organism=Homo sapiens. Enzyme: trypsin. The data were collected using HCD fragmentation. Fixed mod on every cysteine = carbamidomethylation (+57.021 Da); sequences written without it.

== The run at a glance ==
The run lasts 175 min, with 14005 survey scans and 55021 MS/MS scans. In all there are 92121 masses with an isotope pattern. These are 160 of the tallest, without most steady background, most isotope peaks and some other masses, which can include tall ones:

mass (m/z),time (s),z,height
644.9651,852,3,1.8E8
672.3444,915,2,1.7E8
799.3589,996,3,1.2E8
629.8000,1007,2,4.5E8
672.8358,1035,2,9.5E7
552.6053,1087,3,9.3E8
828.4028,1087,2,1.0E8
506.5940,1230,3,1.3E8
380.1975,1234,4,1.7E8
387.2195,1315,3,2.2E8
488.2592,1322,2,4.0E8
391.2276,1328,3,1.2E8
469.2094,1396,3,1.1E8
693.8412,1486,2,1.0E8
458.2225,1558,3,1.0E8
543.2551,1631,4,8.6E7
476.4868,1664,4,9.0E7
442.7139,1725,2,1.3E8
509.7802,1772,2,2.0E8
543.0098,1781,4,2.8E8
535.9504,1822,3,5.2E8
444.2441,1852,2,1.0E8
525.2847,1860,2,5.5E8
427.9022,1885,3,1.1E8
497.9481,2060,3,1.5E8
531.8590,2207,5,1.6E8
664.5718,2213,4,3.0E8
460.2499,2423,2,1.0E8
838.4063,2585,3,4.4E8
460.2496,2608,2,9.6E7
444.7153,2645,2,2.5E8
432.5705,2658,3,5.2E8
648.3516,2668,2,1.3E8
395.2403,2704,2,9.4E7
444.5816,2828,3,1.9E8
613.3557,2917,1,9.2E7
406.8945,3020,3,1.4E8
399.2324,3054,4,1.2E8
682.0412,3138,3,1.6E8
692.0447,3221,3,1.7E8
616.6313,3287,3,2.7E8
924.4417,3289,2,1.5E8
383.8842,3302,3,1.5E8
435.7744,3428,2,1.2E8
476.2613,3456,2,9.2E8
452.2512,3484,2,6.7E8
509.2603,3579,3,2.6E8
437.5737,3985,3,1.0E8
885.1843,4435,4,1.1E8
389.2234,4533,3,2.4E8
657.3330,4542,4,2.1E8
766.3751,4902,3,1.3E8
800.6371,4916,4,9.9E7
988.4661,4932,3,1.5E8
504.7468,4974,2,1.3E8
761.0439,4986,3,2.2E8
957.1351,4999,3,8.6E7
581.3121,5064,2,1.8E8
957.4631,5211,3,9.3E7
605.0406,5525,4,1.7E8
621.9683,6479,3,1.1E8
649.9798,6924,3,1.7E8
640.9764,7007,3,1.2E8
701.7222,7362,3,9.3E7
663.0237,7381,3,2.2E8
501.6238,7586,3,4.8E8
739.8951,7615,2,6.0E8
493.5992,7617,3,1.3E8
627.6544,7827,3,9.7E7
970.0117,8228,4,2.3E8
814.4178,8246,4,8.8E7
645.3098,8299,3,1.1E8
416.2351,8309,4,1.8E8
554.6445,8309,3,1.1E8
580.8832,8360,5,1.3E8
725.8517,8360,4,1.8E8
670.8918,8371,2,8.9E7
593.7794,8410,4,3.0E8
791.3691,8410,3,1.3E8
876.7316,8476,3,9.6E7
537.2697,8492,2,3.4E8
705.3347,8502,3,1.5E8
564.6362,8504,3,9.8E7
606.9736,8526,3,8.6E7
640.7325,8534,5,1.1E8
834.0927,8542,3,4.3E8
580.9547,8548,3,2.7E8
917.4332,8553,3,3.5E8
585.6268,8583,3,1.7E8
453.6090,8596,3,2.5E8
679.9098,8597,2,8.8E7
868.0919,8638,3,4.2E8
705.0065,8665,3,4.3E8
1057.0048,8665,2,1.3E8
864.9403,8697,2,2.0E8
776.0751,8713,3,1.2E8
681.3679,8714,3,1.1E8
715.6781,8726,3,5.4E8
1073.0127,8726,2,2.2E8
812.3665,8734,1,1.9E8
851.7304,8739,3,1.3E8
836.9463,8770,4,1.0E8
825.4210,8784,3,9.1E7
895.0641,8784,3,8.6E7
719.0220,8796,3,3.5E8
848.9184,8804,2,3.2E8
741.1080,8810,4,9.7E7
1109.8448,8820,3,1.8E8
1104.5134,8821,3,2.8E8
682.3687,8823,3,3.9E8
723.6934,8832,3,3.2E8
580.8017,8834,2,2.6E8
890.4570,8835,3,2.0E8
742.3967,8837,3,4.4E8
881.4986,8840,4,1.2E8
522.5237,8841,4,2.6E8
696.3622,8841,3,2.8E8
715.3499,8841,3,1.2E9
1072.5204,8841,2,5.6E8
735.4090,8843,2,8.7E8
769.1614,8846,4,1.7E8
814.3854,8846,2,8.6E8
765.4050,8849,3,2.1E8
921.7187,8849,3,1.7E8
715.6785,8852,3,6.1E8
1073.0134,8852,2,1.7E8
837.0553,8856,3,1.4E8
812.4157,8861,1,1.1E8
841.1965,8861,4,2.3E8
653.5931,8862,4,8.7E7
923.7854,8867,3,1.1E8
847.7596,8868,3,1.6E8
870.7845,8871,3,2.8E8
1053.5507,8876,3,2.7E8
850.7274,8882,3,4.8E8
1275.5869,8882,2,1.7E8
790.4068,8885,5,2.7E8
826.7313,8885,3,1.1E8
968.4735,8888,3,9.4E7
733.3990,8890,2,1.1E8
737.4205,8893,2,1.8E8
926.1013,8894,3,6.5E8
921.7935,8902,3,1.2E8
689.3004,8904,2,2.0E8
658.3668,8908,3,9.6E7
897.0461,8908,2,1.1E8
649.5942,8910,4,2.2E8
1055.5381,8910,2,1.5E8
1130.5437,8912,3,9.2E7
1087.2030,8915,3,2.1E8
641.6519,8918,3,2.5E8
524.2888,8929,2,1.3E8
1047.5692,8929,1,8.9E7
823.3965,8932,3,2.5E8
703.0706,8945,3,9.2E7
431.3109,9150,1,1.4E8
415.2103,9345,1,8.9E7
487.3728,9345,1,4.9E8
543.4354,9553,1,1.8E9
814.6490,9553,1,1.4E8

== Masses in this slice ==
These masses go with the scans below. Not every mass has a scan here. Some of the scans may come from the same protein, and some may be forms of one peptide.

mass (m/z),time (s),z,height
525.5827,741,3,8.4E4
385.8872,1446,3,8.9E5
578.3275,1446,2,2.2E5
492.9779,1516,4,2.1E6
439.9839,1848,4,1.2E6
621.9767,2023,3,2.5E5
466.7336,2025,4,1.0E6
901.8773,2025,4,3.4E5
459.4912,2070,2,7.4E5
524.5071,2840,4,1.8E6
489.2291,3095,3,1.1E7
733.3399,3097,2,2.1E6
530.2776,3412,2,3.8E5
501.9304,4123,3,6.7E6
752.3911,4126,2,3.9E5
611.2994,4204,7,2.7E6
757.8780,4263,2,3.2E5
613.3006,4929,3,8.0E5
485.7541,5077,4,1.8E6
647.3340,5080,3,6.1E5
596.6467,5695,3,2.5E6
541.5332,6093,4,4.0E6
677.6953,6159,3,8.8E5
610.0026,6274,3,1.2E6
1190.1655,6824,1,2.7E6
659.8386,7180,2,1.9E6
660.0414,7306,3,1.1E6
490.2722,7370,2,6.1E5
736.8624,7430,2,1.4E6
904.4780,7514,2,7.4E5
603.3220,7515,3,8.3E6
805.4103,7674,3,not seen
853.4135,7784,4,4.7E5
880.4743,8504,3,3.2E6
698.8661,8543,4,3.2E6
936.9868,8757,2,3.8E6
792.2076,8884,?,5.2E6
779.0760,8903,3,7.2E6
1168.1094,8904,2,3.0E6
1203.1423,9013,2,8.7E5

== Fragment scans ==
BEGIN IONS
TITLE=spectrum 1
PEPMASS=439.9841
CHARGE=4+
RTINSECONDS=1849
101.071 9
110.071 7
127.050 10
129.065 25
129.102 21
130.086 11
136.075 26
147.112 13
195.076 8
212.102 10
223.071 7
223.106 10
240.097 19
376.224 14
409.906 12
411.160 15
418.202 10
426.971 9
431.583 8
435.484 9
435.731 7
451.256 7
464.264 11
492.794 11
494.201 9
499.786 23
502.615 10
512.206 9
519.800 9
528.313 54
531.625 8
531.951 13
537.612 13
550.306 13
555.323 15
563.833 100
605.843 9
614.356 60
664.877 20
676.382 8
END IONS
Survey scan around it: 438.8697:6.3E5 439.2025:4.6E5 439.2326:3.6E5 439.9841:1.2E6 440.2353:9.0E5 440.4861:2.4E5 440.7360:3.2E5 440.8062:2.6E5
Top candidate: QQGDTTAAARHFRVAK
Conf.: 0.90
Lower-ranked matches: none close
From: Coiled-coil and C2 domain-containing protein 1A (CC2D1A, Q6P1N0)
Labelled peaks: 101.07 (a1), 110.07 (imm. H), 129.10 (y1-H2O), 130.09 (y1-NH3), 147.11 (y1), 240.10 (b2-NH3), 376.22 (y10+++), 409.91 (y11+++), 411.16 (b4-H2O), 435.48 (p-H2O++++), 435.73 (p-NH3++++), 492.79 (y8++), 512.21 (b5-H2O), 519.80 (y9-NH3++), 528.31 (y9++), 537.61 (b15+++), 555.32 (y10-NH3++), 563.83 (y10++), 605.84 (y11-NH3++), 614.36 (y11++), 664.88 (y12++)

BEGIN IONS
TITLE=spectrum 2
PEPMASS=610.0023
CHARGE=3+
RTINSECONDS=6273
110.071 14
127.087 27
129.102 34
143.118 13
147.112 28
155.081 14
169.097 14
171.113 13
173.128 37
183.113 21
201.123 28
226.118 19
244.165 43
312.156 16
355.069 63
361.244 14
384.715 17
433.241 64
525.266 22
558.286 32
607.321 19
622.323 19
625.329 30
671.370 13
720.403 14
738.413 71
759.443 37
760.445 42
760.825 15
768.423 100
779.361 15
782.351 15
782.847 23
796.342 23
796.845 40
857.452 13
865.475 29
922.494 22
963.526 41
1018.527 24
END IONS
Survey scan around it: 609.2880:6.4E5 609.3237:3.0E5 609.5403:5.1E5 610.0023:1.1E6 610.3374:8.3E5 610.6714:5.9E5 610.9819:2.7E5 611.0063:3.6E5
Top candidate: VTTHSVLPAGPPLGAGEPK
Conf.: 0.99
Lower-ranked matches: none close
From: Neuronal tyrosine-phosphorylated phosphoinositide-3-kinase adapter 1 (NYAP1, Q6ZVC0)
Labelled peaks: 110.07 (imm. H), 127.09 (int GP-CO), 129.10 (y1-H2O), 143.12 (int LG-CO), 147.11 (y1), 155.08 (int GP), 169.10 (int PA), 171.11 (int LG), 173.13 (a2), 183.11 (b2-H2O), 201.12 (b2), 226.12 (int PAG), 244.17 (y2), 384.72 (y8++), 433.24 (y9++), 525.27 (int PLGAGE), 558.29 (y6), 607.32 (b6-H2O), 625.33 (b6), 671.37 (y7), 720.40 (b7-H2O), 738.41 (b7), 768.42 (y8), 865.48 (y9), 922.49 (y10), 963.53 (b10)

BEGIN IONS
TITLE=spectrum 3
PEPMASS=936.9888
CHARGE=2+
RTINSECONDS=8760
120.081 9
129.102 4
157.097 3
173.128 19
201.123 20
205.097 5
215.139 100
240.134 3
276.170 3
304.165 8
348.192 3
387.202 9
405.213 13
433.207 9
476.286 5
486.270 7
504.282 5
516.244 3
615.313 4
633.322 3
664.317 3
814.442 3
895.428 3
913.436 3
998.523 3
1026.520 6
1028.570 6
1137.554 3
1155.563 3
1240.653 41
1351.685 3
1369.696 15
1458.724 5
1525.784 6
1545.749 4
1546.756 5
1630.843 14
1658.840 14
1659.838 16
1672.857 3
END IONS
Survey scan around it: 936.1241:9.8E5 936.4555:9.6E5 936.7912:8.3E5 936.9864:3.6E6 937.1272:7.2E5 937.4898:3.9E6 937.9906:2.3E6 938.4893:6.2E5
Top candidate: TVFGVEPDLTREGGSIPV
Conf.: 0.99
Lower-ranked matches: none close
From: Cytosolic non-specific dipeptidase (CNDP2, Q96KP4)
Labelled peaks: 120.08 (imm. F), 129.10 (int GV-CO), 157.10 (int GV), 173.13 (a2), 201.12 (b2), 205.10 (int FG), 215.14 (y2), 304.17 (int VFG), 348.19 (b3), 387.20 (b4-H2O), 405.21 (b4), 433.21 (int FGVE), 476.29 (a5), 486.27 (b5-H2O), 504.28 (b5), 615.31 (b6-H2O), 633.32 (b6), 814.44 (y8), 1028.57 (y10), 1240.65 (y12), 1351.69 (y13-H2O), 1369.70 (y13), 1458.72 (b14), 1525.78 (y15), 1545.75 (b15), 1546.76 (b15 M+1), 1630.84 (a16), 1658.84 (b16), 1659.84 (b16 M+1), 1672.86 (y16)

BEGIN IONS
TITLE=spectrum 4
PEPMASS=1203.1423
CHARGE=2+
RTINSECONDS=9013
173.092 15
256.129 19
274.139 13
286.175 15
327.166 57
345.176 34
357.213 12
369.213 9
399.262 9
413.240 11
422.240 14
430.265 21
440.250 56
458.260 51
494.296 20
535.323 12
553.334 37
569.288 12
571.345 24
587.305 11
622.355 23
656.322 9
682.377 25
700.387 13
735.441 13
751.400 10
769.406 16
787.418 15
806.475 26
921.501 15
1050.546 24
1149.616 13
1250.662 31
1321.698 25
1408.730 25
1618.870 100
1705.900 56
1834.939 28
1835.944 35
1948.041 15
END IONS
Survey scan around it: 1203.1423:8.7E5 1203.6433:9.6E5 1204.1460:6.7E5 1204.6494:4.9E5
Top candidate: TATALLESPLSATVEDALQSFLK
Conf.: 0.99
Lower-ranked matches: none close
From: Regulator of microtubule dynamics protein 3 (RMDN3, Q96TC7)
Labelled peaks: 173.09 (b2), 256.13 (b3-H2O), 274.14 (b3), 286.18 (int TAL), 327.17 (b4-H2O), 345.18 (b4), 357.21 (int ATAL), 369.21 (int PLSA), 399.26 (int TALL), 430.27 (a5), 440.25 (b5-H2O), 458.26 (b5), 494.30 (y4), 553.33 (b6-H2O), 571.35 (b6), 622.36 (y5), 682.38 (b7-H2O), 700.39 (b7), 735.44 (y6), 769.41 (b8-H2O), 787.42 (b8), 806.48 (y7), 921.50 (y8), 1050.55 (y9), 1149.62 (y10), 1250.66 (y11), 1321.70 (y12), 1408.73 (y13), 1618.87 (y15), 1705.90 (y16), 1834.94 (y17), 1835.94 (y17 M+1), 1948.04 (y18)

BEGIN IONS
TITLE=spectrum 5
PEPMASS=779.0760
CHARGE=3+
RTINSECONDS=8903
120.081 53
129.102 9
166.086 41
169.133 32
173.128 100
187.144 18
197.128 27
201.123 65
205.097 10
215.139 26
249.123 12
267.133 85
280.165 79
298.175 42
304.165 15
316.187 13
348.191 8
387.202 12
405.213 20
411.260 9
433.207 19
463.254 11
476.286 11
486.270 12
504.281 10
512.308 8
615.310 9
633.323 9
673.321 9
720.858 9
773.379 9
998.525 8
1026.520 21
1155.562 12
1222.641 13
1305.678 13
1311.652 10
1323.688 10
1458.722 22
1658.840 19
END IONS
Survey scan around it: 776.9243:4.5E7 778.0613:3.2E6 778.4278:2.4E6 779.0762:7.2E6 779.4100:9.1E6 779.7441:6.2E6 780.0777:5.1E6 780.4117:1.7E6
Compared with scan 3, the neutral mass is about 462.24 Da heavier. Recurring here: that scan's b2, b3, b4, b5, b6, b14 and b16.
Top candidate: TVFGVEPDLTREGGSIPVTLTF
Conf.: 0.90
Lower-ranked matches: none close
From: Cytosolic non-specific dipeptidase (CNDP2, Q96KP4)
Labelled peaks: 120.08 (imm. F), 166.09 (y1), 169.13 (int PV-CO), 173.13 (a2), 187.14 (int LT-CO), 197.13 (int PV), 201.12 (b2), 205.10 (int FG), 215.14 (int LT), 249.12 (y2-H2O), 267.13 (y2), 280.17 (int SIP-H2O), 298.18 (int SIP), 304.17 (int VFG), 316.19 (int TLT), 348.19 (b3), 387.20 (b4-H2O), 405.21 (b4), 411.26 (int IPVT), 433.21 (int FGVE), 463.25 (y4-H2O), 476.29 (a5), 486.27 (b5-H2O), 504.28 (b5), 512.31 (int PVTLT), 615.31 (b6-H2O), 633.32 (b6), 720.86 (b14-H2O++), 773.38 (b15++), 1458.72 (b14), 1658.84 (b16)

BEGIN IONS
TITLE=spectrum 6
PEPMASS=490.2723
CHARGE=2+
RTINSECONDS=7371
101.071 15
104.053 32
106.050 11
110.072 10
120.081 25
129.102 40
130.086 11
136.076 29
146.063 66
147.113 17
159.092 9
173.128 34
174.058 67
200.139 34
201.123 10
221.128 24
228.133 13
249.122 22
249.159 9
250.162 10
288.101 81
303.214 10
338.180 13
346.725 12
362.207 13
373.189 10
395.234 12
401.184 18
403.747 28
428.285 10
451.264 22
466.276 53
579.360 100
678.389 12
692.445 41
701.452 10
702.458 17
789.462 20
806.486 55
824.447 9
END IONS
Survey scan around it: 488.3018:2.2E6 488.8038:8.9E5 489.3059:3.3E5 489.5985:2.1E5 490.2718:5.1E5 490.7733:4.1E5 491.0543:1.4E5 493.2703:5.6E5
Top candidate: (ac)-MNLLYRK
Conf.: 0.99
Lower-ranked matches: none close
From: Neuronal tyrosine-phosphorylated phosphoinositide-3-kinase adapter 1 (NYAP1, Q6ZVC0)
Labelled peaks: 104.05 (imm. M), 129.10 (y1-H2O), 130.09 (y1-NH3), 136.08 (imm. Y), 146.06 (a1), 147.11 (y1), 174.06 (b1), 200.14 (int NL-CO), 228.13 (int NL), 288.10 (b2), 303.21 (y2), 346.73 (y5++), 373.19 (a3), 395.23 (y6-NH3++), 401.18 (b3), 403.75 (y6++), 466.28 (y3), 579.36 (y4), 692.45 (y5), 789.46 (y6-NH3), 806.49 (y6)

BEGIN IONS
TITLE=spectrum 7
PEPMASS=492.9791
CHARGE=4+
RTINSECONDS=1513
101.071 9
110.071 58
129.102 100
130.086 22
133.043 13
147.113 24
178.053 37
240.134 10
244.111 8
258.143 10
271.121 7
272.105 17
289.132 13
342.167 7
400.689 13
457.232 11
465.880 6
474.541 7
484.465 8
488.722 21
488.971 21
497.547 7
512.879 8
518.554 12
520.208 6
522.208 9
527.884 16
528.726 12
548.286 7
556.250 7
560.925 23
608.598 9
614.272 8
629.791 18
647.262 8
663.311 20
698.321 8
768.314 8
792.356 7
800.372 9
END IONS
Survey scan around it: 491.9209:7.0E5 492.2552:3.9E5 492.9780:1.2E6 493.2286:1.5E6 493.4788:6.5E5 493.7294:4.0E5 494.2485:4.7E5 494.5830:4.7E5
Top candidate: KCPSTHSEELHDCIQK
Conf.: 0.99
Lower-ranked matches: none close
From: Glutamate--cysteine ligase regulatory subunit (GCLM, P48507)
Labelled peaks: 101.07 (imm. Q), 110.07 (imm. H), 129.10 (y1-H2O), 130.09 (y1-NH3), 133.04 (imm. C(cam)), 147.11 (y1), 258.14 (y2-NH3), 271.12 (b2-H2O), 272.11 (b2-NH3), 289.13 (b2), 400.69 (y6++), 457.23 (y7++), 465.88 (y11+++), 474.54 (b12+++), 488.72 (p-NH3++++), 488.97 (p-NH3++++ M+1), 520.21 (b9-NH3++), 527.88 (b13+++), 528.73 (b9++), 548.29 (y4), 556.25 (b5-H2O), 560.93 (y14+++), 614.27 (y15+++), 629.79 (y10++), 663.31 (y5), 698.32 (y11++), 792.36 (y13++), 800.37 (y6)

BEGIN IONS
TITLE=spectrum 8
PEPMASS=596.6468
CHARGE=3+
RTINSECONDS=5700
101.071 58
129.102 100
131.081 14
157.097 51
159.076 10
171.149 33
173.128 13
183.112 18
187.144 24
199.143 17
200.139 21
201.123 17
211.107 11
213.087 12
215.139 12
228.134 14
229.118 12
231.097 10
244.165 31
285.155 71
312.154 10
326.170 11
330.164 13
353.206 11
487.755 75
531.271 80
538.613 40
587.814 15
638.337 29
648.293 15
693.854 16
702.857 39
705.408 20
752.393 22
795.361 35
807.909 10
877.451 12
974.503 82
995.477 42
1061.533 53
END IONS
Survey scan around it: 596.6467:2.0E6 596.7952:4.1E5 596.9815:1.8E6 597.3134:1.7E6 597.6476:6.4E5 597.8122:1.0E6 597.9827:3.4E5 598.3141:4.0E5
Top candidate: GVQVETISPGDGRTFPK
Conf.: 0.99
Lower-ranked matches: none close
From: Peptidyl-prolyl cis-trans isomerase FKBP1A (FKBP1A, P62942)
Labelled peaks: 101.07 (imm. Q), 129.10 (a2), 157.10 (b2), 173.13 (int IS-CO), 183.11 (int IS-H2O), 187.14 (int TI-CO), 200.14 (int VQ-CO), 201.12 (int IS), 211.11 (int VE-H2O), 213.09 (int ET-H2O), 215.14 (int TI), 228.13 (int VQ), 229.12 (int VE), 231.10 (int ET), 244.17 (y2), 285.16 (b3), 312.15 (int VET-H2O), 330.16 (int VET), 353.21 (y6++), 487.76 (y9++), 531.27 (y10++), 587.81 (y11++), 638.34 (y12++), 693.85 (y13-H2O++), 702.86 (y13++), 705.41 (y6), 752.39 (y14++), 807.91 (y15-NH3++), 877.45 (y8), 974.50 (y9), 1061.53 (y10)

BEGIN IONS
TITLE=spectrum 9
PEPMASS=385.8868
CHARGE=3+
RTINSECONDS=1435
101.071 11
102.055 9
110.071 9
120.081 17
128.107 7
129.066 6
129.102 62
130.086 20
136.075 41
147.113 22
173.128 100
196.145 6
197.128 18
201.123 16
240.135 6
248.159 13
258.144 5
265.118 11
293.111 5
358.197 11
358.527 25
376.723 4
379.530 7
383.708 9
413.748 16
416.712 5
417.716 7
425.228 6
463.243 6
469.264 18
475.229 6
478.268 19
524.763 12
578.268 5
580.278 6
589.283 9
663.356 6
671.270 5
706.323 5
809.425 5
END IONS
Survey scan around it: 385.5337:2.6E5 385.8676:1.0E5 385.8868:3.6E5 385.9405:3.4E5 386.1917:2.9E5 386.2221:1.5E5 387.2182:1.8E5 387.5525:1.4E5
Top candidate: TVEGPGRLAQK
Conf.: 0.90
Lower-ranked matches: none close
From: Neuroendocrine convertase 1 (PCSK1, P29120)
Labelled peaks: 101.07 (imm. Q), 102.06 (imm. E), 129.10 (y1-H2O), 130.09 (y1-NH3), 147.11 (y1), 173.13 (a2), 201.12 (b2), 258.14 (y2-NH3), 376.72 (y7-NH3++), 413.75 (y8++), 469.26 (y9-H2O++), 478.27 (y9++)

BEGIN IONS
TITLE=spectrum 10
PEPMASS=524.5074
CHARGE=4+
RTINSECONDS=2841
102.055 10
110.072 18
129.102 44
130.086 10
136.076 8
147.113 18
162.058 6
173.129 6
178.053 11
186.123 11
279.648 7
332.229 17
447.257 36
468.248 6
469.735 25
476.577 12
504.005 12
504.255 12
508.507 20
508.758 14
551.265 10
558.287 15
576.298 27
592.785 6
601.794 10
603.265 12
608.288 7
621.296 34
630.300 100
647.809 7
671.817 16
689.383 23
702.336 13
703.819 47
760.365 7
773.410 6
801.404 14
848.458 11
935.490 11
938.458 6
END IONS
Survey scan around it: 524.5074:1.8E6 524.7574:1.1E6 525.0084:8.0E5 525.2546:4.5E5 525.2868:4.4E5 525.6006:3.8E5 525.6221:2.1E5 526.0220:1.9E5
Top candidate: RGQTCVVHYTGM(ox)LEDGKK
Conf.: 0.99
Lower-ranked matches: none close
From: Peptidyl-prolyl cis-trans isomerase FKBP1A (FKBP1A, P62942)
Labelled peaks: 102.06 (imm. E), 110.07 (imm. H), 129.10 (y1-H2O), 130.09 (y1-NH3), 136.08 (imm. Y), 147.11 (y1), 186.12 (int GK), 279.65 (y5-H2O++), 332.23 (y3), 447.26 (y4), 469.74 (b8++), 508.51 (p-CH4SO++++), 508.76 (p-CH4SO++++ M+1), 551.27 (b9++), 558.29 (y5-H2O), 576.30 (y5), 592.79 (b10-H2O++), 601.79 (b10++), 603.27 (b5), 621.30 (b11-H2O++), 630.30 (b11++), 647.81 (y11++), 689.38 (y6), 702.34 (b6), 703.82 (b12++), 760.37 (b13++), 773.41 (a7), 801.40 (b7), 938.46 (b8)

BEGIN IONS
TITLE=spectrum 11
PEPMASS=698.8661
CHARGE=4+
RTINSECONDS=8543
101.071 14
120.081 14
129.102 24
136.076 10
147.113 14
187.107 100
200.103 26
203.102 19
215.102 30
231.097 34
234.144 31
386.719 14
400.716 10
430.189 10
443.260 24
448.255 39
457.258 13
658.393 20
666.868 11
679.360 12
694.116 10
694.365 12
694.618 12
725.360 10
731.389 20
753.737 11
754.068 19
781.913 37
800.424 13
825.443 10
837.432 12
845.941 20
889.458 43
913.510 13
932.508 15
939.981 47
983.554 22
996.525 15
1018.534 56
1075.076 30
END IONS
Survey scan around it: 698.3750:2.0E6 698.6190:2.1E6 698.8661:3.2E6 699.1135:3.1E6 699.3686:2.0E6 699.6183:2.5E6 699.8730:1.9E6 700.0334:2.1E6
Top candidate: DVTEAQIGDTLCLHKQPVEPLPGFK
Conf.: 0.90
Lower-ranked matches: none close
From: Translation factor GUF1, mitochondrial (GUF1, Q8N442)
Labelled peaks: 101.07 (imm. Q), 120.08 (imm. F), 129.10 (y1-H2O), 147.11 (y1), 187.11 (a2), 200.10 (int AQ), 203.10 (int TE-CO), 215.10 (b2), 231.10 (int TE), 448.26 (y4), 658.39 (y6), 679.36 (y18+++), 694.37 (p-H2O++++), 694.62 (p-H2O++++ M+1), 825.44 (y14++), 932.51 (y16++), 983.55 (y9), 1018.53 (y18++), 1075.08 (y19++)

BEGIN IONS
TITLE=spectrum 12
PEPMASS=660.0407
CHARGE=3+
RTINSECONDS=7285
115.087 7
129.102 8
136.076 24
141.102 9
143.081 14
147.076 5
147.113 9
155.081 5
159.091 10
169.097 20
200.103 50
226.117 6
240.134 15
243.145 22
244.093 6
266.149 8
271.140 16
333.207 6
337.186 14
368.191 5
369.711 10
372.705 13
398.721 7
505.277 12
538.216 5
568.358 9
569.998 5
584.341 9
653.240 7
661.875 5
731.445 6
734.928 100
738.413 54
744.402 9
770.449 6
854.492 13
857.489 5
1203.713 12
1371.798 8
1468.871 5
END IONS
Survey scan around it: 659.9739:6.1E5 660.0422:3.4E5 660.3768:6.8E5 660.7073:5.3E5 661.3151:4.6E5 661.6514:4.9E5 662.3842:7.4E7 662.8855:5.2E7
Top candidate: AAGAPAAPPAPAALLPGPPKDK
Conf.: 0.99
Lower-ranked matches: none close
From: Neuronal tyrosine-phosphorylated phosphoinositide-3-kinase adapter 1 (NYAP1, Q6ZVC0)
Labelled peaks: 115.09 (a2), 129.10 (y1-H2O), 141.10 (int AP-CO), 143.08 (b2), 147.11 (y1), 155.08 (int PG), 169.10 (int AP), 200.10 (b3), 226.12 (int GAP), 240.13 (int APA), 243.15 (a4), 266.15 (int APP), 271.14 (b4), 337.19 (int PAAP), 368.19 (b5), 369.71 (y7++), 505.28 (int PAAPPA), 584.34 (y5), 734.93 (y15++), 738.41 (y7), 770.45 (y16++), 854.49 (y18++), 1203.71 (y12), 1371.80 (y14)

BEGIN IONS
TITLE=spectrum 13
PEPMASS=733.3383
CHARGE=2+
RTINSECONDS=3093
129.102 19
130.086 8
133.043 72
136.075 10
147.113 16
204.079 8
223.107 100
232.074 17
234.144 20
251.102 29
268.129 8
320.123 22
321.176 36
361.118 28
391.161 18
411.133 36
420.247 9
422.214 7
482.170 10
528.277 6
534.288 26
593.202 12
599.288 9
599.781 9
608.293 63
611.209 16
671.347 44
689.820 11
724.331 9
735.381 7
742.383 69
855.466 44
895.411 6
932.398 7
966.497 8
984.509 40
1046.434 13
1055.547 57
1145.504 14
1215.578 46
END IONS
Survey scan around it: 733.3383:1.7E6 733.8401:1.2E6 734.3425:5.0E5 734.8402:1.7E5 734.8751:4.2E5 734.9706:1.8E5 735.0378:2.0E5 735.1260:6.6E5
Top candidate: SYCAEIAHNVSSK
Conf.: 0.99
Lower-ranked matches: none close
From: Large ribosomal subunit protein eL32 (RPL32, P62910)
Labelled peaks: 129.10 (y1-H2O), 130.09 (y1-NH3), 133.04 (imm. C(cam)), 136.08 (imm. Y), 147.11 (y1), 204.08 (int CA-CO), 223.11 (a2), 232.07 (int CA), 234.14 (y2), 251.10 (b2), 321.18 (y3), 361.12 (int CAE), 411.13 (b3), 420.25 (y4), 422.21 (int AHNV), 482.17 (b4), 528.28 (y10++), 534.29 (y5), 593.20 (b5-H2O), 599.29 (y11-H2O++), 599.78 (y11-NH3++), 608.29 (y11++), 611.21 (b5), 671.35 (y6), 689.82 (y12++), 724.33 (p-H2O++), 742.38 (y7), 855.47 (y8), 932.40 (b8), 966.50 (y9-H2O), 984.51 (y9), 1046.43 (b9), 1055.55 (y10), 1145.50 (b10), 1215.58 (y11)

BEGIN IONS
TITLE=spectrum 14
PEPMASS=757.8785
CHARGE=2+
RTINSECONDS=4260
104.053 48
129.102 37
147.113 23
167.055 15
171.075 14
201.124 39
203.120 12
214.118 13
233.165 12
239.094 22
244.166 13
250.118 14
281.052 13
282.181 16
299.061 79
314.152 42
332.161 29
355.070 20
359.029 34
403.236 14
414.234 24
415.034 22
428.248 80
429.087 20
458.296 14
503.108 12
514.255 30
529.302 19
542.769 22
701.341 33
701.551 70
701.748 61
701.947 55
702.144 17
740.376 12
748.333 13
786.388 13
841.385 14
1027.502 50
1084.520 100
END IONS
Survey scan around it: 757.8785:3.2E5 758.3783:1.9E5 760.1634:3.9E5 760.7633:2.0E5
Top candidate: LSMVGPGSGAETPPSK
Conf.: 0.99
Lower-ranked matches: none close
From: Neuronal tyrosine-phosphorylated phosphoinositide-3-kinase adapter 1 (NYAP1, Q6ZVC0)
Labelled peaks: 104.05 (imm. M), 129.10 (y1-H2O), 147.11 (y1), 201.12 (b2), 314.15 (b3-H2O), 332.16 (b3), 428.25 (y4), 514.26 (y11++), 529.30 (y5), 542.77 (y12++), 701.34 (y15++), 786.39 (b9), 1027.50 (y11), 1084.52 (y12)

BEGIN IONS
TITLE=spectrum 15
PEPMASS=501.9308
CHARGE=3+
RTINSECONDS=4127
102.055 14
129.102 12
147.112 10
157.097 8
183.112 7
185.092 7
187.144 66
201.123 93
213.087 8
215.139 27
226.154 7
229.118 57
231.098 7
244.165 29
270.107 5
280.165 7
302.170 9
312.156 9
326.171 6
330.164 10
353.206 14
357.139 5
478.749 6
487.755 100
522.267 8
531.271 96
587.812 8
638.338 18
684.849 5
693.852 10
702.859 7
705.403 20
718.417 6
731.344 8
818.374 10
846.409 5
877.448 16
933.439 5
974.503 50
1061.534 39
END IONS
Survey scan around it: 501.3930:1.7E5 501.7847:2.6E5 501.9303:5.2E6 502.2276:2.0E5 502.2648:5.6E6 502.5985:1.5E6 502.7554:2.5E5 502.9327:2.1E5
Compared with scan 8, this peptide measures about 284.15 Da lighter. Recurring here: that scan's y8, y9, y9++, y10, y10++, y11++, y12++ and y13++.
Top candidate: VETISPGDGRTFPK
Conf.: 0.99
Lower-ranked matches: none close
From: Peptidyl-prolyl cis-trans isomerase FKBP1A (FKBP1A, P62942)
Labelled peaks: 102.06 (imm. E), 129.10 (y1-H2O), 147.11 (y1), 157.10 (int SP-CO), 185.09 (int SP), 187.14 (int TI-CO), 201.12 (a2), 213.09 (int ET-H2O), 215.14 (int TI), 226.15 (y2-H2O), 229.12 (b2), 231.10 (int ET), 244.17 (y2), 270.11 (int PGD), 302.17 (a3), 312.16 (b3-H2O), 330.16 (b3), 353.21 (y6++), 357.14 (int SPGD), 478.75 (y9-H2O++), 487.76 (y9++), 522.27 (y10-H2O++), 531.27 (y10++), 587.81 (y11++), 638.34 (y12++), 693.85 (y13-H2O++), 702.86 (y13++), 705.40 (y6), 877.45 (y8), 974.50 (y9), 1061.53 (y10)

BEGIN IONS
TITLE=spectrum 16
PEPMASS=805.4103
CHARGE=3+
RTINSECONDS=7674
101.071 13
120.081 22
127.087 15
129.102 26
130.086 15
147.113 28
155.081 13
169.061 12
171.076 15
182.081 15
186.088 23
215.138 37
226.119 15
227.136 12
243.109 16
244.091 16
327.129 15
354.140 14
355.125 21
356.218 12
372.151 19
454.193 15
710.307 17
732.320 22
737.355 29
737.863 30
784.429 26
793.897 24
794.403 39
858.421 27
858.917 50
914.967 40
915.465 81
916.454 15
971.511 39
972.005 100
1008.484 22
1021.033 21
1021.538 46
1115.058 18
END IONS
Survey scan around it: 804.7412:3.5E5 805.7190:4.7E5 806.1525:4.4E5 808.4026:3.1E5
Top candidate: ANGEVIIEIPTRACEGQENAIK at M+2
Conf.: 0.90
Lower-ranked matches: none close
From: Neuroendocrine convertase 1 (PCSK1, P29120)
Labelled peaks: 101.07 (imm. Q), 129.10 (y1-H2O), 130.09 (y1-NH3), 147.11 (y1), 169.06 (b2-NH3), 186.09 (b2), 243.11 (b3), 354.14 (b4-H2O), 355.13 (b4-NH3), 356.22 (int IIE), 372.15 (b4), 454.19 (b5-NH3), 737.36 (y13++), 737.86 (y13++ M+1), 793.90 (y14++), 794.40 (y14++ M+1), 858.42 (y15++), 858.92 (y15++ M+1), 914.97 (y16++), 915.47 (y16++ M+1), 971.51 (y17++), 972.01 (y17++ M+1), 1021.03 (y18++), 1021.54 (y18++ M+1)

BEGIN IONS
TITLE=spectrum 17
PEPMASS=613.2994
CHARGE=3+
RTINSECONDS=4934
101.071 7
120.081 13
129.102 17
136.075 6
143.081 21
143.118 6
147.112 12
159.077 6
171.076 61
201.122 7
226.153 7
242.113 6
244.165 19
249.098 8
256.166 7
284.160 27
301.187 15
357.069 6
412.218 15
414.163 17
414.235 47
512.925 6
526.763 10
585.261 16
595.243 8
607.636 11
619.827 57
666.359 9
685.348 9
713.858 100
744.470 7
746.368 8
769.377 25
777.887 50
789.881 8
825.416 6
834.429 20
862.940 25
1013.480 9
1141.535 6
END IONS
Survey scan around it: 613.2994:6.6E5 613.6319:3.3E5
Top candidate: TGTSCALDCGAGIGRITK
Conf.: 0.90
Lower-ranked matches: none close
From: N-terminal Xaa-Pro-Lys N-methyltransferase 1 (NTMT1, Q9BV86)
Labelled peaks: 129.10 (y1-H2O), 147.11 (y1), 159.08 (b2), 242.11 (b3-H2O), 607.64 (p-NH3+++), 666.36 (y13++), 744.47 (y7), 746.37 (y14++), 789.88 (y15++)

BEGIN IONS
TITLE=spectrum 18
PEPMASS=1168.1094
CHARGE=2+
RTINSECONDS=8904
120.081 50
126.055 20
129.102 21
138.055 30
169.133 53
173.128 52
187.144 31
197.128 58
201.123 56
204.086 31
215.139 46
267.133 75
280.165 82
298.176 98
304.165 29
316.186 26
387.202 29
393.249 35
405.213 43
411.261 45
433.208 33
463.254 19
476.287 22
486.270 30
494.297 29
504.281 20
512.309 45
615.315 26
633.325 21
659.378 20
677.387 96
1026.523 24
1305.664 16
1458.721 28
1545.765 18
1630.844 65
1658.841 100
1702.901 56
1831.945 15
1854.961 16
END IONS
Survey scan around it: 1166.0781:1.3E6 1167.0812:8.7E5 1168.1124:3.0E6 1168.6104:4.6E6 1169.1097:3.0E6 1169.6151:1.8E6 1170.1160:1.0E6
Same neutral mass as scan 5, at another charge and at about the same time. The peaks in common include that scan's b2, b4, b5, b6, b14, b16 and y2.
Top candidate: TVFGVEPDLTREGGSIPVTLTF
Conf.: 0.90
Lower-ranked matches: none close
From: Cytosolic non-specific dipeptidase (CNDP2, Q96KP4)
Labelled peaks: 120.08 (imm. F), 169.13 (int PV-CO), 173.13 (a2), 187.14 (int LT-CO), 197.13 (int PV), 201.12 (b2), 215.14 (int LT), 267.13 (y2), 280.17 (int SIP-H2O), 298.18 (int SIP), 304.17 (int VFG), 316.19 (int TLT), 387.20 (b4-H2O), 405.21 (b4), 411.26 (int IPVT), 433.21 (int FGVE), 463.25 (y4-H2O), 476.29 (a5), 486.27 (b5-H2O), 504.28 (b5), 512.31 (int PVTLT), 615.32 (b6-H2O), 633.33 (b6), 659.38 (y6-H2O), 677.39 (y6), 1458.72 (b14), 1545.77 (b15), 1630.84 (a16), 1658.84 (b16), 1702.90 (y16), 1831.95 (y17), 1854.96 (b18)

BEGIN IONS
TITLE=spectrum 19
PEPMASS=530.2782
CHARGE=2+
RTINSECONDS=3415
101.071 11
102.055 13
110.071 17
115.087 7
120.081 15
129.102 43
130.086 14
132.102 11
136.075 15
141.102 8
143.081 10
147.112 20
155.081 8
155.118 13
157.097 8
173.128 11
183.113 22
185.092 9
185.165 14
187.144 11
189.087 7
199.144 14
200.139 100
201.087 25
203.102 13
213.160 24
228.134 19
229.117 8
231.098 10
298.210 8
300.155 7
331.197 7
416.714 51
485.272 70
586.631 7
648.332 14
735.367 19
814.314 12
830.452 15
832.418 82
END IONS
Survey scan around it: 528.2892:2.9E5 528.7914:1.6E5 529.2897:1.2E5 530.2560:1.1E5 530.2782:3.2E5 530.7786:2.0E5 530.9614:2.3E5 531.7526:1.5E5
Top candidate: NLPSYPGPSK
Conf.: 0.99
Lower-ranked matches: none close
From: Ras GTPase-activating protein 3 (RASA3, Q14644)
Labelled peaks: 129.10 (y1-H2O), 130.09 (y1-NH3), 136.08 (imm. Y), 147.11 (y1), 155.08 (int PG), 157.10 (int PS-CO), 185.09 (int PS), 200.14 (a2), 228.13 (b2), 331.20 (y3), 416.71 (y8++), 485.27 (y5), 648.33 (y6), 735.37 (y7), 832.42 (y8)

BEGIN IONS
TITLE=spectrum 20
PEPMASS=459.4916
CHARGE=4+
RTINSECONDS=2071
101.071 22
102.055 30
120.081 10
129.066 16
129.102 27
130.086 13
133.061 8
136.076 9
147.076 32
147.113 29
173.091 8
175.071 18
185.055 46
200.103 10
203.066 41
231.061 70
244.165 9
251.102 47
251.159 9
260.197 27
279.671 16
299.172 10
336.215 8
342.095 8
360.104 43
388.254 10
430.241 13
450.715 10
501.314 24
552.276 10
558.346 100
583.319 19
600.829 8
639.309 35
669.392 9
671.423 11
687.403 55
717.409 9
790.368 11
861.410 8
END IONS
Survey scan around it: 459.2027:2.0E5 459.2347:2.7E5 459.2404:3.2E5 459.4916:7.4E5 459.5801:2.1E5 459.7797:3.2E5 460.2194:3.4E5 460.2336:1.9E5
Top candidate: SSQGSRSSSLDALGPTRK at M+1
Conf.: 0.90
Lower-ranked matches: none close
From: Uncharacterized protein C1orf198 (C1orf198, Q9H425)
Labelled peaks: 101.07 (imm. Q), 129.10 (y1-H2O), 130.09 (y1-NH3), 147.08 (a2), 147.11 (y1), 175.07 (b2), 251.16 (y4++), 279.67 (y5++), 336.22 (y6++), 501.31 (y4), 671.42 (y6)

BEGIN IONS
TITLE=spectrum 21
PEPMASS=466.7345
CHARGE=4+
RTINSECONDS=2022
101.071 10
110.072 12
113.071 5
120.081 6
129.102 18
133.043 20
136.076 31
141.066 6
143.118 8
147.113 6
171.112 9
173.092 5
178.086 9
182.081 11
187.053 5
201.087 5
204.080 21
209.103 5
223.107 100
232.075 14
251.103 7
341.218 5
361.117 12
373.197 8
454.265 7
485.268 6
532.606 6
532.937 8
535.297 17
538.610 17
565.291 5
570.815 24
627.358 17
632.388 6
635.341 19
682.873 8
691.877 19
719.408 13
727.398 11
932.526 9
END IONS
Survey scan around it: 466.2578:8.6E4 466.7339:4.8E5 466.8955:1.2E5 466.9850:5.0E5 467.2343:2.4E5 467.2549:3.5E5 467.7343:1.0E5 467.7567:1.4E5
Compared with scan 13, this peptide measures about 398.25 Da heavier. The peaks in common include scan 13's b2 and y1. Shifted by that mass, divided by the ion's charge: scan 13's y2 to 632.39 (y5 here), y3 to 719.41 (y6 here), y5 to 932.53 (y8 here), y10++ to 727.40 (y13++ here).
Top candidate: SYCAEIAHNVSSKNRK
Conf.: 0.99
Lower-ranked matches: none close
From: Large ribosomal subunit protein eL32 (RPL32, P62910)
Labelled peaks: 110.07 (imm. H), 129.10 (y1-H2O), 133.04 (imm. C(cam)), 136.08 (imm. Y), 147.11 (y1), 173.09 (int AE-CO), 201.09 (int AE), 204.08 (int CA-CO), 209.10 (int AH), 223.11 (a2), 232.08 (int CA), 251.10 (b2), 361.12 (int CAE), 485.27 (y13+++), 535.30 (y9++), 538.61 (y14+++), 570.82 (y10++), 627.36 (y11++), 632.39 (y5), 682.87 (y12-H2O++), 691.88 (y12++), 719.41 (y6), 727.40 (y13++), 932.53 (y8)

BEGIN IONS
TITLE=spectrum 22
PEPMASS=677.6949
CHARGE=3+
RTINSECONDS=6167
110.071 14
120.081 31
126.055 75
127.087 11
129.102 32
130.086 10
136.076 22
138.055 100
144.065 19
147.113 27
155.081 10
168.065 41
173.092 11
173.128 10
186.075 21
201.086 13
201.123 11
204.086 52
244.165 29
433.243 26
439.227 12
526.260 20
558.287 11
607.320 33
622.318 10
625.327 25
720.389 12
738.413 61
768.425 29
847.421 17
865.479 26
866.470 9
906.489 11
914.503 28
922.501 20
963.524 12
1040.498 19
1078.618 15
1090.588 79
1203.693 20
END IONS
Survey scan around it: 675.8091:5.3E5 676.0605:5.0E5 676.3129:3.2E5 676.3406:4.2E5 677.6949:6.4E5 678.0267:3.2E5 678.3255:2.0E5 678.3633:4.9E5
Top candidate: VTTHSVLPAGPPLGAGEPK with O-linked sugar of composition HexNAc1 (+203.079 Da) (unlocalised)
Conf.: 0.90
Lower-ranked matches: none close
From: Neuronal tyrosine-phosphorylated phosphoinositide-3-kinase adapter 1 (NYAP1, Q6ZVC0)
Labelled peaks: 110.07 (imm. H), 127.09 (int GP-CO), 129.10 (y1-H2O), 130.09 (y1-NH3), 138.06 (ox HexNAc fragment), 144.07 (ox HexNAc fragment), 147.11 (y1), 155.08 (int GP), 168.07 (ox HexNAc-2H2O), 173.13 (a2), 186.08 (ox HexNAc-H2O), 201.12 (b2), 204.09 (ox HexNAc), 244.17 (y2), 433.24 (y9++), 439.23 (b4), 526.26 (b5), 558.29 (y6), 607.32 (b6-H2O), 625.33 (b6), 738.41 (b7), 768.43 (y8), 865.48 (y9), 914.50 (Y0++), 922.50 (y10), 963.52 (b10), 1090.59 (y12)

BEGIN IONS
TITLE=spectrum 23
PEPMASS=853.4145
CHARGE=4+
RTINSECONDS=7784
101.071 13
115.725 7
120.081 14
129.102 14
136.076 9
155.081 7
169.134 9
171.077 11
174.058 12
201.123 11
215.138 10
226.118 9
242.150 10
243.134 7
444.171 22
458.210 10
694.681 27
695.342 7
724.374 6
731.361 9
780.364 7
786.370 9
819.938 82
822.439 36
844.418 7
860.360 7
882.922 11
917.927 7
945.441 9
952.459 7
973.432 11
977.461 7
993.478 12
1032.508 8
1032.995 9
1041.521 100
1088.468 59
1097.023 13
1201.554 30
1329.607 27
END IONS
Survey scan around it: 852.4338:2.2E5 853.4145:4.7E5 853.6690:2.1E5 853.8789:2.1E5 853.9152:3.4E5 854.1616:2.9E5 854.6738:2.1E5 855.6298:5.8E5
Top candidate: (ac)-MESARENIDLQPGSSDPRSQPINLNHYATK
Conf.: 0.60
Lower-ranked matches: none of these, probability 0.40
From: Ninjurin-2 (NINJ2, Q9NZG7), if the peptide is right
Labelled peaks: 101.07 (imm. Q), 129.10 (y1-H2O), 136.08 (imm. Y), 155.08 (int PG), 174.06 (b1), 226.12 (int QP), 242.15 (int LQ), 444.17 (int PGSSD), 694.68 (y19+++), 819.94 (y14++), 860.36 (b7), 945.44 (a8), 973.43 (b8), 1032.51 (y19-H2O++), 1041.52 (y19++), 1088.47 (b9), 1201.55 (b10), 1329.61 (b11)

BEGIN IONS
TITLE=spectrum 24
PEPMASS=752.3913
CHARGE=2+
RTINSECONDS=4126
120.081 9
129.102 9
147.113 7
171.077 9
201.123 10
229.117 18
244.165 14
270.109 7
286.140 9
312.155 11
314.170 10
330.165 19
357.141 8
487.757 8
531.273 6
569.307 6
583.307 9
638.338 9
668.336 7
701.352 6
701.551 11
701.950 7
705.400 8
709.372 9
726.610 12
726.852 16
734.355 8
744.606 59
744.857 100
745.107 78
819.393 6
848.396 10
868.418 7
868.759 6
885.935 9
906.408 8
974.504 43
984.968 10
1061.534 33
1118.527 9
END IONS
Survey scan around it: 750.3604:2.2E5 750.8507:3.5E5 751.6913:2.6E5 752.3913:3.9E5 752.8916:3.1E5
Same neutral mass as scan 15, at another charge and at about the same time. Recurring here: that scan's y1, y2, y6, y9, y9++, y10, y10++ and y12++.
Top candidate: VETISPGDGRTFPK
Conf.: 0.99
Lower-ranked matches: none close
From: Peptidyl-prolyl cis-trans isomerase FKBP1A (FKBP1A, P62942)
Labelled peaks: 120.08 (imm. F), 129.10 (y1-H2O), 147.11 (y1), 201.12 (a2), 229.12 (b2), 244.17 (y2), 270.11 (int PGD), 312.16 (b3-H2O), 330.17 (b3), 357.14 (int SPGD), 487.76 (y9++), 531.27 (y10++), 638.34 (y12++), 705.40 (y6), 974.50 (y9), 1061.53 (y10)

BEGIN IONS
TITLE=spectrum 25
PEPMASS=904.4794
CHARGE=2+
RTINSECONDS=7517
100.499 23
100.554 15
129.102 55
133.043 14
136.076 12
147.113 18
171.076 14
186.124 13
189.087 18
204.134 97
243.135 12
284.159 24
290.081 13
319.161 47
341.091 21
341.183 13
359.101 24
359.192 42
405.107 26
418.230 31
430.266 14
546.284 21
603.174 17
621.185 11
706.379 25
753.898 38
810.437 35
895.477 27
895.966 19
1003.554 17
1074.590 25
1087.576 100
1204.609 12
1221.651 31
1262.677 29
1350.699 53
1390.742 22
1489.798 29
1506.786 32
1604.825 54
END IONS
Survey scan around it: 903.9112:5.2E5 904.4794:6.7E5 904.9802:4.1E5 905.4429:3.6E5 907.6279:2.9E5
Top candidate: STIGVEFATRSIQVDGK
Conf.: 0.99
Lower-ranked matches: none close
From: Ras-related protein Rab-11B (RAB11B, Q15907) (or a close relative)
Labelled peaks: 129.10 (y1-H2O), 147.11 (y1), 171.08 (b2-H2O), 186.12 (y2-H2O), 189.09 (b2), 204.13 (y2), 284.16 (b3-H2O), 319.16 (y3), 341.18 (b4-H2O), 359.19 (b4), 418.23 (y4), 546.28 (y5), 753.90 (y14++), 810.44 (y15++), 895.48 (p-H2O++), 895.97 (p-NH3++), 1003.55 (y9), 1074.59 (y10), 1221.65 (y11), 1262.68 (b12), 1350.70 (y12), 1390.74 (b13), 1489.80 (b14), 1506.79 (y14), 1604.83 (b15)

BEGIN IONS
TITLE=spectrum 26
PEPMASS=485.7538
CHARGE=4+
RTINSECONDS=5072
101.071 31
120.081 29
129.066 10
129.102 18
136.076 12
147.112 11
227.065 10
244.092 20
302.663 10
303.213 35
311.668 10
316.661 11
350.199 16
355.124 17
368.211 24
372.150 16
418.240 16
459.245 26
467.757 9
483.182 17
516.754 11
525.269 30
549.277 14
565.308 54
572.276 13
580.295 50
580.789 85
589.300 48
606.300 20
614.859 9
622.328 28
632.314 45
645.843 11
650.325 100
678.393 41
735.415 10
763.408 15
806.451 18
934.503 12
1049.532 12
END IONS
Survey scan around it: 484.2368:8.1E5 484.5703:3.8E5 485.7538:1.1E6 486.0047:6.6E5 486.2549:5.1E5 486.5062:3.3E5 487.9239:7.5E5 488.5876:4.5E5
Top candidate: AFRSSTIQDQQLFDRK
Conf.: 0.99
Lower-ranked matches: none close
From: Actin-binding protein WASF1 (WASF1, Q92558)
Labelled peaks: 101.07 (imm. Q), 120.08 (imm. F), 129.10 (y1-H2O), 147.11 (y1), 244.09 (int QD), 303.21 (y2), 316.66 (b6-H2O++), 372.15 (int QDQ), 418.24 (y3), 459.25 (y7-NH3++), 467.76 (y7++), 516.75 (y8-NH3++), 525.27 (y8++), 549.28 (b5), 565.31 (y4), 580.30 (y9-H2O++), 580.79 (y9-NH3++), 589.30 (y9++), 622.33 (a6), 632.31 (b6-H2O), 645.84 (y10++), 650.33 (b6), 678.39 (y5), 735.42 (a7), 763.41 (b7), 806.45 (y6), 934.50 (y7), 1049.53 (y8)

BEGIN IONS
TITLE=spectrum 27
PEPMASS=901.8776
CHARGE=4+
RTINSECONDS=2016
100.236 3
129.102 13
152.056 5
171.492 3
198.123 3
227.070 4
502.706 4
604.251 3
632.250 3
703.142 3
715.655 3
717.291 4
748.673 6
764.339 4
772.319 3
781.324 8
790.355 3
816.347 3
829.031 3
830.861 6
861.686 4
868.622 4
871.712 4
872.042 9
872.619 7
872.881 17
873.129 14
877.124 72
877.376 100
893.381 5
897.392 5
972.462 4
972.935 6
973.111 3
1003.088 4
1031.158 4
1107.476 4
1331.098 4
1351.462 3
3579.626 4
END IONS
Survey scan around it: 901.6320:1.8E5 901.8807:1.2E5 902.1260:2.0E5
Top candidate: not identified

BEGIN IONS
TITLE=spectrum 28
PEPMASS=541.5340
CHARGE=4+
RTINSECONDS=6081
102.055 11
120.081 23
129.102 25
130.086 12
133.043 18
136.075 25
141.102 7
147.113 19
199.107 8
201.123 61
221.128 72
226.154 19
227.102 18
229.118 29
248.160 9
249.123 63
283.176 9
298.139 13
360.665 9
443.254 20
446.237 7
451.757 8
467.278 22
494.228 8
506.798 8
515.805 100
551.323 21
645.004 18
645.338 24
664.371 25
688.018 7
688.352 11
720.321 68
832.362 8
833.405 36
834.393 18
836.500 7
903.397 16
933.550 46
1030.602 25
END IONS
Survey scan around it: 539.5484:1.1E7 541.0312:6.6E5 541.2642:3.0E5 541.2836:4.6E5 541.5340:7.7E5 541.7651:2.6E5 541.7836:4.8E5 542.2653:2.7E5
Top candidate: unidentified

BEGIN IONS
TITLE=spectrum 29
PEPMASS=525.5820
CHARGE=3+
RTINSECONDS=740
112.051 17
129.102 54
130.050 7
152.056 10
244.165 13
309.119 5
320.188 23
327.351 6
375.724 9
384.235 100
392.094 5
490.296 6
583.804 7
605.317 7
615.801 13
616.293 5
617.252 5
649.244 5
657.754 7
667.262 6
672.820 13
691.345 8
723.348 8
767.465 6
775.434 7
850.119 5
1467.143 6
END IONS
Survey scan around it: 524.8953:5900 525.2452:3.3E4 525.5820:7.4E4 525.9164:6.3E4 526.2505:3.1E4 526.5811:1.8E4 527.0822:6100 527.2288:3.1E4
Top candidate: (ac)-STNNM(ox)SDPRRPNK
Conf.: 0.90
Lower-ranked matches: none close
From: PAT complex subunit Asterix (WDR83OS, Q9Y284)
Labelled peaks: 129.10 (y1-H2O), 130.05 (b1), 375.72 (y6-NH3++), 384.24 (y6++), 583.80 (y10-CH4SO++), 615.80 (y10++), 672.82 (y11++), 691.35 (y12-CH4SO++), 723.35 (y12++), 767.47 (y6)

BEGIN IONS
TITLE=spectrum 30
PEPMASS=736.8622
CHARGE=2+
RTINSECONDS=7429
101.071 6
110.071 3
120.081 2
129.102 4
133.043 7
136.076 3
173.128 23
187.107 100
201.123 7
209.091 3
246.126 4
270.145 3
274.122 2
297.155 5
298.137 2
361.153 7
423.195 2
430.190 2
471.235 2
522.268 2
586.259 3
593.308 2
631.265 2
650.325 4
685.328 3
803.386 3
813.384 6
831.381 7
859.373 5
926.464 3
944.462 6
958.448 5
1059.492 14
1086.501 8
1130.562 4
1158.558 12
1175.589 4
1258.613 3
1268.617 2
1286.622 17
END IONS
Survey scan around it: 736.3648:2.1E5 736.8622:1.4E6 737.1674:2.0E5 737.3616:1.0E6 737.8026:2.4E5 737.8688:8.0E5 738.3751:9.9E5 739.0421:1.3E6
Top candidate: TVCIYGHLDVQPA
Conf.: 0.99
Lower-ranked matches: none close
From: Cytosolic non-specific dipeptidase (CNDP2, Q96KP4)
Labelled peaks: 101.07 (imm. Q), 110.07 (imm. H), 133.04 (imm. C(cam)), 136.08 (imm. Y), 173.13 (a2), 187.11 (y2), 201.12 (b2), 246.13 (int CI-CO), 274.12 (int CI), 297.16 (y3-H2O), 298.14 (y3-NH3), 361.15 (b3), 423.20 (int GHLD), 471.24 (int IYGH), 803.39 (a7), 831.38 (b7), 944.46 (b8), 1059.49 (b9), 1130.56 (a10), 1158.56 (b10), 1268.62 (b11-H2O), 1286.62 (b11)

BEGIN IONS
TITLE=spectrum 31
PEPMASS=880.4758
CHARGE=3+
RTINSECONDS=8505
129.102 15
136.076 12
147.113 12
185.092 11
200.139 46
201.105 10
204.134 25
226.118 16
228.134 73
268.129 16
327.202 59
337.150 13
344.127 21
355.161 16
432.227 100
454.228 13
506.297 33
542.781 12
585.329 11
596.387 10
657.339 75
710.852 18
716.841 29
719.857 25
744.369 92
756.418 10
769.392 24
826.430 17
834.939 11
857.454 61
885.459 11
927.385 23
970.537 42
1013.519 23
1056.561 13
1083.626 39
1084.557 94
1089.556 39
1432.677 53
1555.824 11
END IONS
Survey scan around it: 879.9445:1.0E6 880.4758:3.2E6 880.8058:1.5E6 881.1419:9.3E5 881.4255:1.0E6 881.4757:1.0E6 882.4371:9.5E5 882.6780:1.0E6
Top candidate: VVRQLCEQAPSTSVLLLSPQPMGK at M+1
Conf.: 0.99
Lower-ranked matches: none close
From: Alanine--tRNA ligase, mitochondrial (AARS2, Q5JTZ9)
Labelled peaks: 129.10 (y1-H2O), 147.11 (y1), 185.09 (int PS), 204.13 (y2), 226.12 (int PQ), 432.23 (y4), 542.78 (b9++), 596.39 (b5), 657.34 (y6), 719.86 (b13-H2O++), 744.37 (y7), 756.42 (b6), 769.39 (b14-H2O++), 826.43 (b15-NH3++), 834.94 (b15++), 857.45 (y8), 885.46 (b7), 970.54 (y9), 1013.52 (b8), 1056.56 (a9), 1083.63 (y10), 1084.56 (b9)

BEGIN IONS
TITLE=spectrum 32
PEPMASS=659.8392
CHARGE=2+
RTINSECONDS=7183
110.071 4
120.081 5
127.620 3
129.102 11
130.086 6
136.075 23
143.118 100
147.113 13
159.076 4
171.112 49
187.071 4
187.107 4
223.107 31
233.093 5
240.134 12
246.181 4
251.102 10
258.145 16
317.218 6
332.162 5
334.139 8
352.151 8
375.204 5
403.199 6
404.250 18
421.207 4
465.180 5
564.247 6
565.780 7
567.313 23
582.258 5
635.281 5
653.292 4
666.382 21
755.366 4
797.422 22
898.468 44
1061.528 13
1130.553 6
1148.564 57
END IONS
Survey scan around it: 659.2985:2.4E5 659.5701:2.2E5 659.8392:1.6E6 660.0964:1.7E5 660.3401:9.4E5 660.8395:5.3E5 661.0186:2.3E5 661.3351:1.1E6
Top candidate: AVSYTMVYSAVK
Conf.: 0.99
Lower-ranked matches: none close
From: Neuronal tyrosine-phosphorylated phosphoinositide-3-kinase adapter 1 (NYAP1, Q6ZVC0)
Labelled peaks: 129.10 (y1-H2O), 130.09 (y1-NH3), 136.08 (imm. Y), 143.12 (a2), 147.11 (y1), 159.08 (int SA), 171.11 (b2), 187.11 (int VS), 223.11 (int SY-CO), 233.09 (int TM), 240.13 (b3-H2O), 246.18 (y2), 251.10 (int SY), 258.15 (b3), 317.22 (y3), 332.16 (int TMV), 334.14 (int SYT-H2O), 352.15 (int SYT), 403.20 (b4-H2O), 404.25 (y4), 421.21 (b4), 565.78 (y10-H2O++), 567.31 (y5), 635.28 (b6-H2O), 653.29 (b6), 666.38 (y6), 797.42 (y7), 898.47 (y8), 1061.53 (y9), 1130.55 (y10-H2O), 1148.56 (y10)

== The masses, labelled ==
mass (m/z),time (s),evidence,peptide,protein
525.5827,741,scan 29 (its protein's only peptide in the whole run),(ac)-STNNM(ox)SDPRRPNK,WDR83OS (rests on one peptide)
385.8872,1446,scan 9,TVEGPGRLAQK,PCSK1
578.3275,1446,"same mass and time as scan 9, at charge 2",TVEGPGRLAQK,PCSK1
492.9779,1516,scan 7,KCPSTHSEELHDCIQK,GCLM
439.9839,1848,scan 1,QQGDTTAAARHFRVAK,CC2D1A
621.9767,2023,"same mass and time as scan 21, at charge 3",SYCAEIAHNVSSKNRK,RPL32
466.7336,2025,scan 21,SYCAEIAHNVSSKNRK,RPL32
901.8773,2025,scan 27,unlabelled,-
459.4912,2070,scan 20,SSQGSRSSSLDALGPTRK at M+1,C1orf198
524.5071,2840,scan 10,RGQTCVVHYTGM(ox)LEDGKK,FKBP1A
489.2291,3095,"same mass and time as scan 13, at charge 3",SYCAEIAHNVSSK,RPL32
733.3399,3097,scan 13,SYCAEIAHNVSSK,RPL32
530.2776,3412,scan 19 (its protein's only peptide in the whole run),NLPSYPGPSK,RASA3 (rests on one peptide)
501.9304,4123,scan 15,VETISPGDGRTFPK,FKBP1A
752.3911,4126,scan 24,VETISPGDGRTFPK,FKBP1A
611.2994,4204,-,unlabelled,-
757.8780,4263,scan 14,LSMVGPGSGAETPPSK,NYAP1
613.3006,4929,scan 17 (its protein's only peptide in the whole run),TGTSCALDCGAGIGRITK,NTMT1 (rests on one peptide)
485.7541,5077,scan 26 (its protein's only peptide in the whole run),AFRSSTIQDQQLFDRK,WASF1 (rests on one peptide)
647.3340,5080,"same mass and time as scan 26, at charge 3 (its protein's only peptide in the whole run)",AFRSSTIQDQQLFDRK,WASF1 (rests on one peptide)
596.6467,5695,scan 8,GVQVETISPGDGRTFPK,FKBP1A
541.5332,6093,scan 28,unlabelled,-
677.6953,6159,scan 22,VTTHSVLPAGPPLGAGEPK with O-linked sugar of composition HexNAc1 (+203.079 Da); the site is not settled,NYAP1
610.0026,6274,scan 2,VTTHSVLPAGPPLGAGEPK,NYAP1
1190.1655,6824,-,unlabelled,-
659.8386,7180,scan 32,AVSYTMVYSAVK,NYAP1
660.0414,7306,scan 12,AAGAPAAPPAPAALLPGPPKDK,NYAP1
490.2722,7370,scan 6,(ac)-MNLLYRK,NYAP1
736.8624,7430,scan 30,TVCIYGHLDVQPA,CNDP2
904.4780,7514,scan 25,STIGVEFATRSIQVDGK,RAB11B (or a close relative)
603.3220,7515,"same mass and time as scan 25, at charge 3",STIGVEFATRSIQVDGK,RAB11B (or a close relative)
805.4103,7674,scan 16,ANGEVIIEIPTRACEGQENAIK at M+2,PCSK1
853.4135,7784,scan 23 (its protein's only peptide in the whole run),(ac)-MESARENIDLQPGSSDPRSQPINLNHYATK (uncertain),"NINJ2, if the peptide is right (rests on one peptide)"
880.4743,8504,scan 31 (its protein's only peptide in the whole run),VVRQLCEQAPSTSVLLLSPQPMGK at M+1,AARS2 (rests on one peptide)
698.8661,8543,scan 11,DVTEAQIGDTLCLHKQPVEPLPGFK,GUF1
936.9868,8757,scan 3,TVFGVEPDLTREGGSIPV,CNDP2
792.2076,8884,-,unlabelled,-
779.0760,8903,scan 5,TVFGVEPDLTREGGSIPVTLTF,CNDP2
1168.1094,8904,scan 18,TVFGVEPDLTREGGSIPVTLTF,CNDP2
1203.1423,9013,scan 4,TATALLESPLSATVEDALQSFLK,RMDN3

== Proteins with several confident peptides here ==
- Scans 2, 6, 12, 14, 22 and 32: 5 peptides of Neuronal tyrosine-phosphorylated phosphoinositide-3-kinase adapter 1 (NYAP1, Q6ZVC0). These scans cover residues 1-7, 126-141 and 435-487 of its 841 residues.
- Scans 3, 5, 18 and 30: 3 peptides of Cytosolic non-specific dipeptidase (CNDP2, Q96KP4). These scans cover residues 93-105 and 403-424 of its 475 residues.
- Scans 8, 10, 15 and 24: 3 peptides of Peptidyl-prolyl cis-trans isomerase FKBP1A (FKBP1A, P62942). These scans cover residues 2-36 of its 108 residues.
- Scans 9 and 16: 2 peptides of Neuroendocrine convertase 1 (PCSK1, P29120). These scans cover residues 276-286 and 481-502 of its 753 residues.
- Scans 13 and 21: 2 peptides of Large ribosomal subunit protein eL32 (RPL32, P62910). These scans cover residues 94-109 of its 135 residues.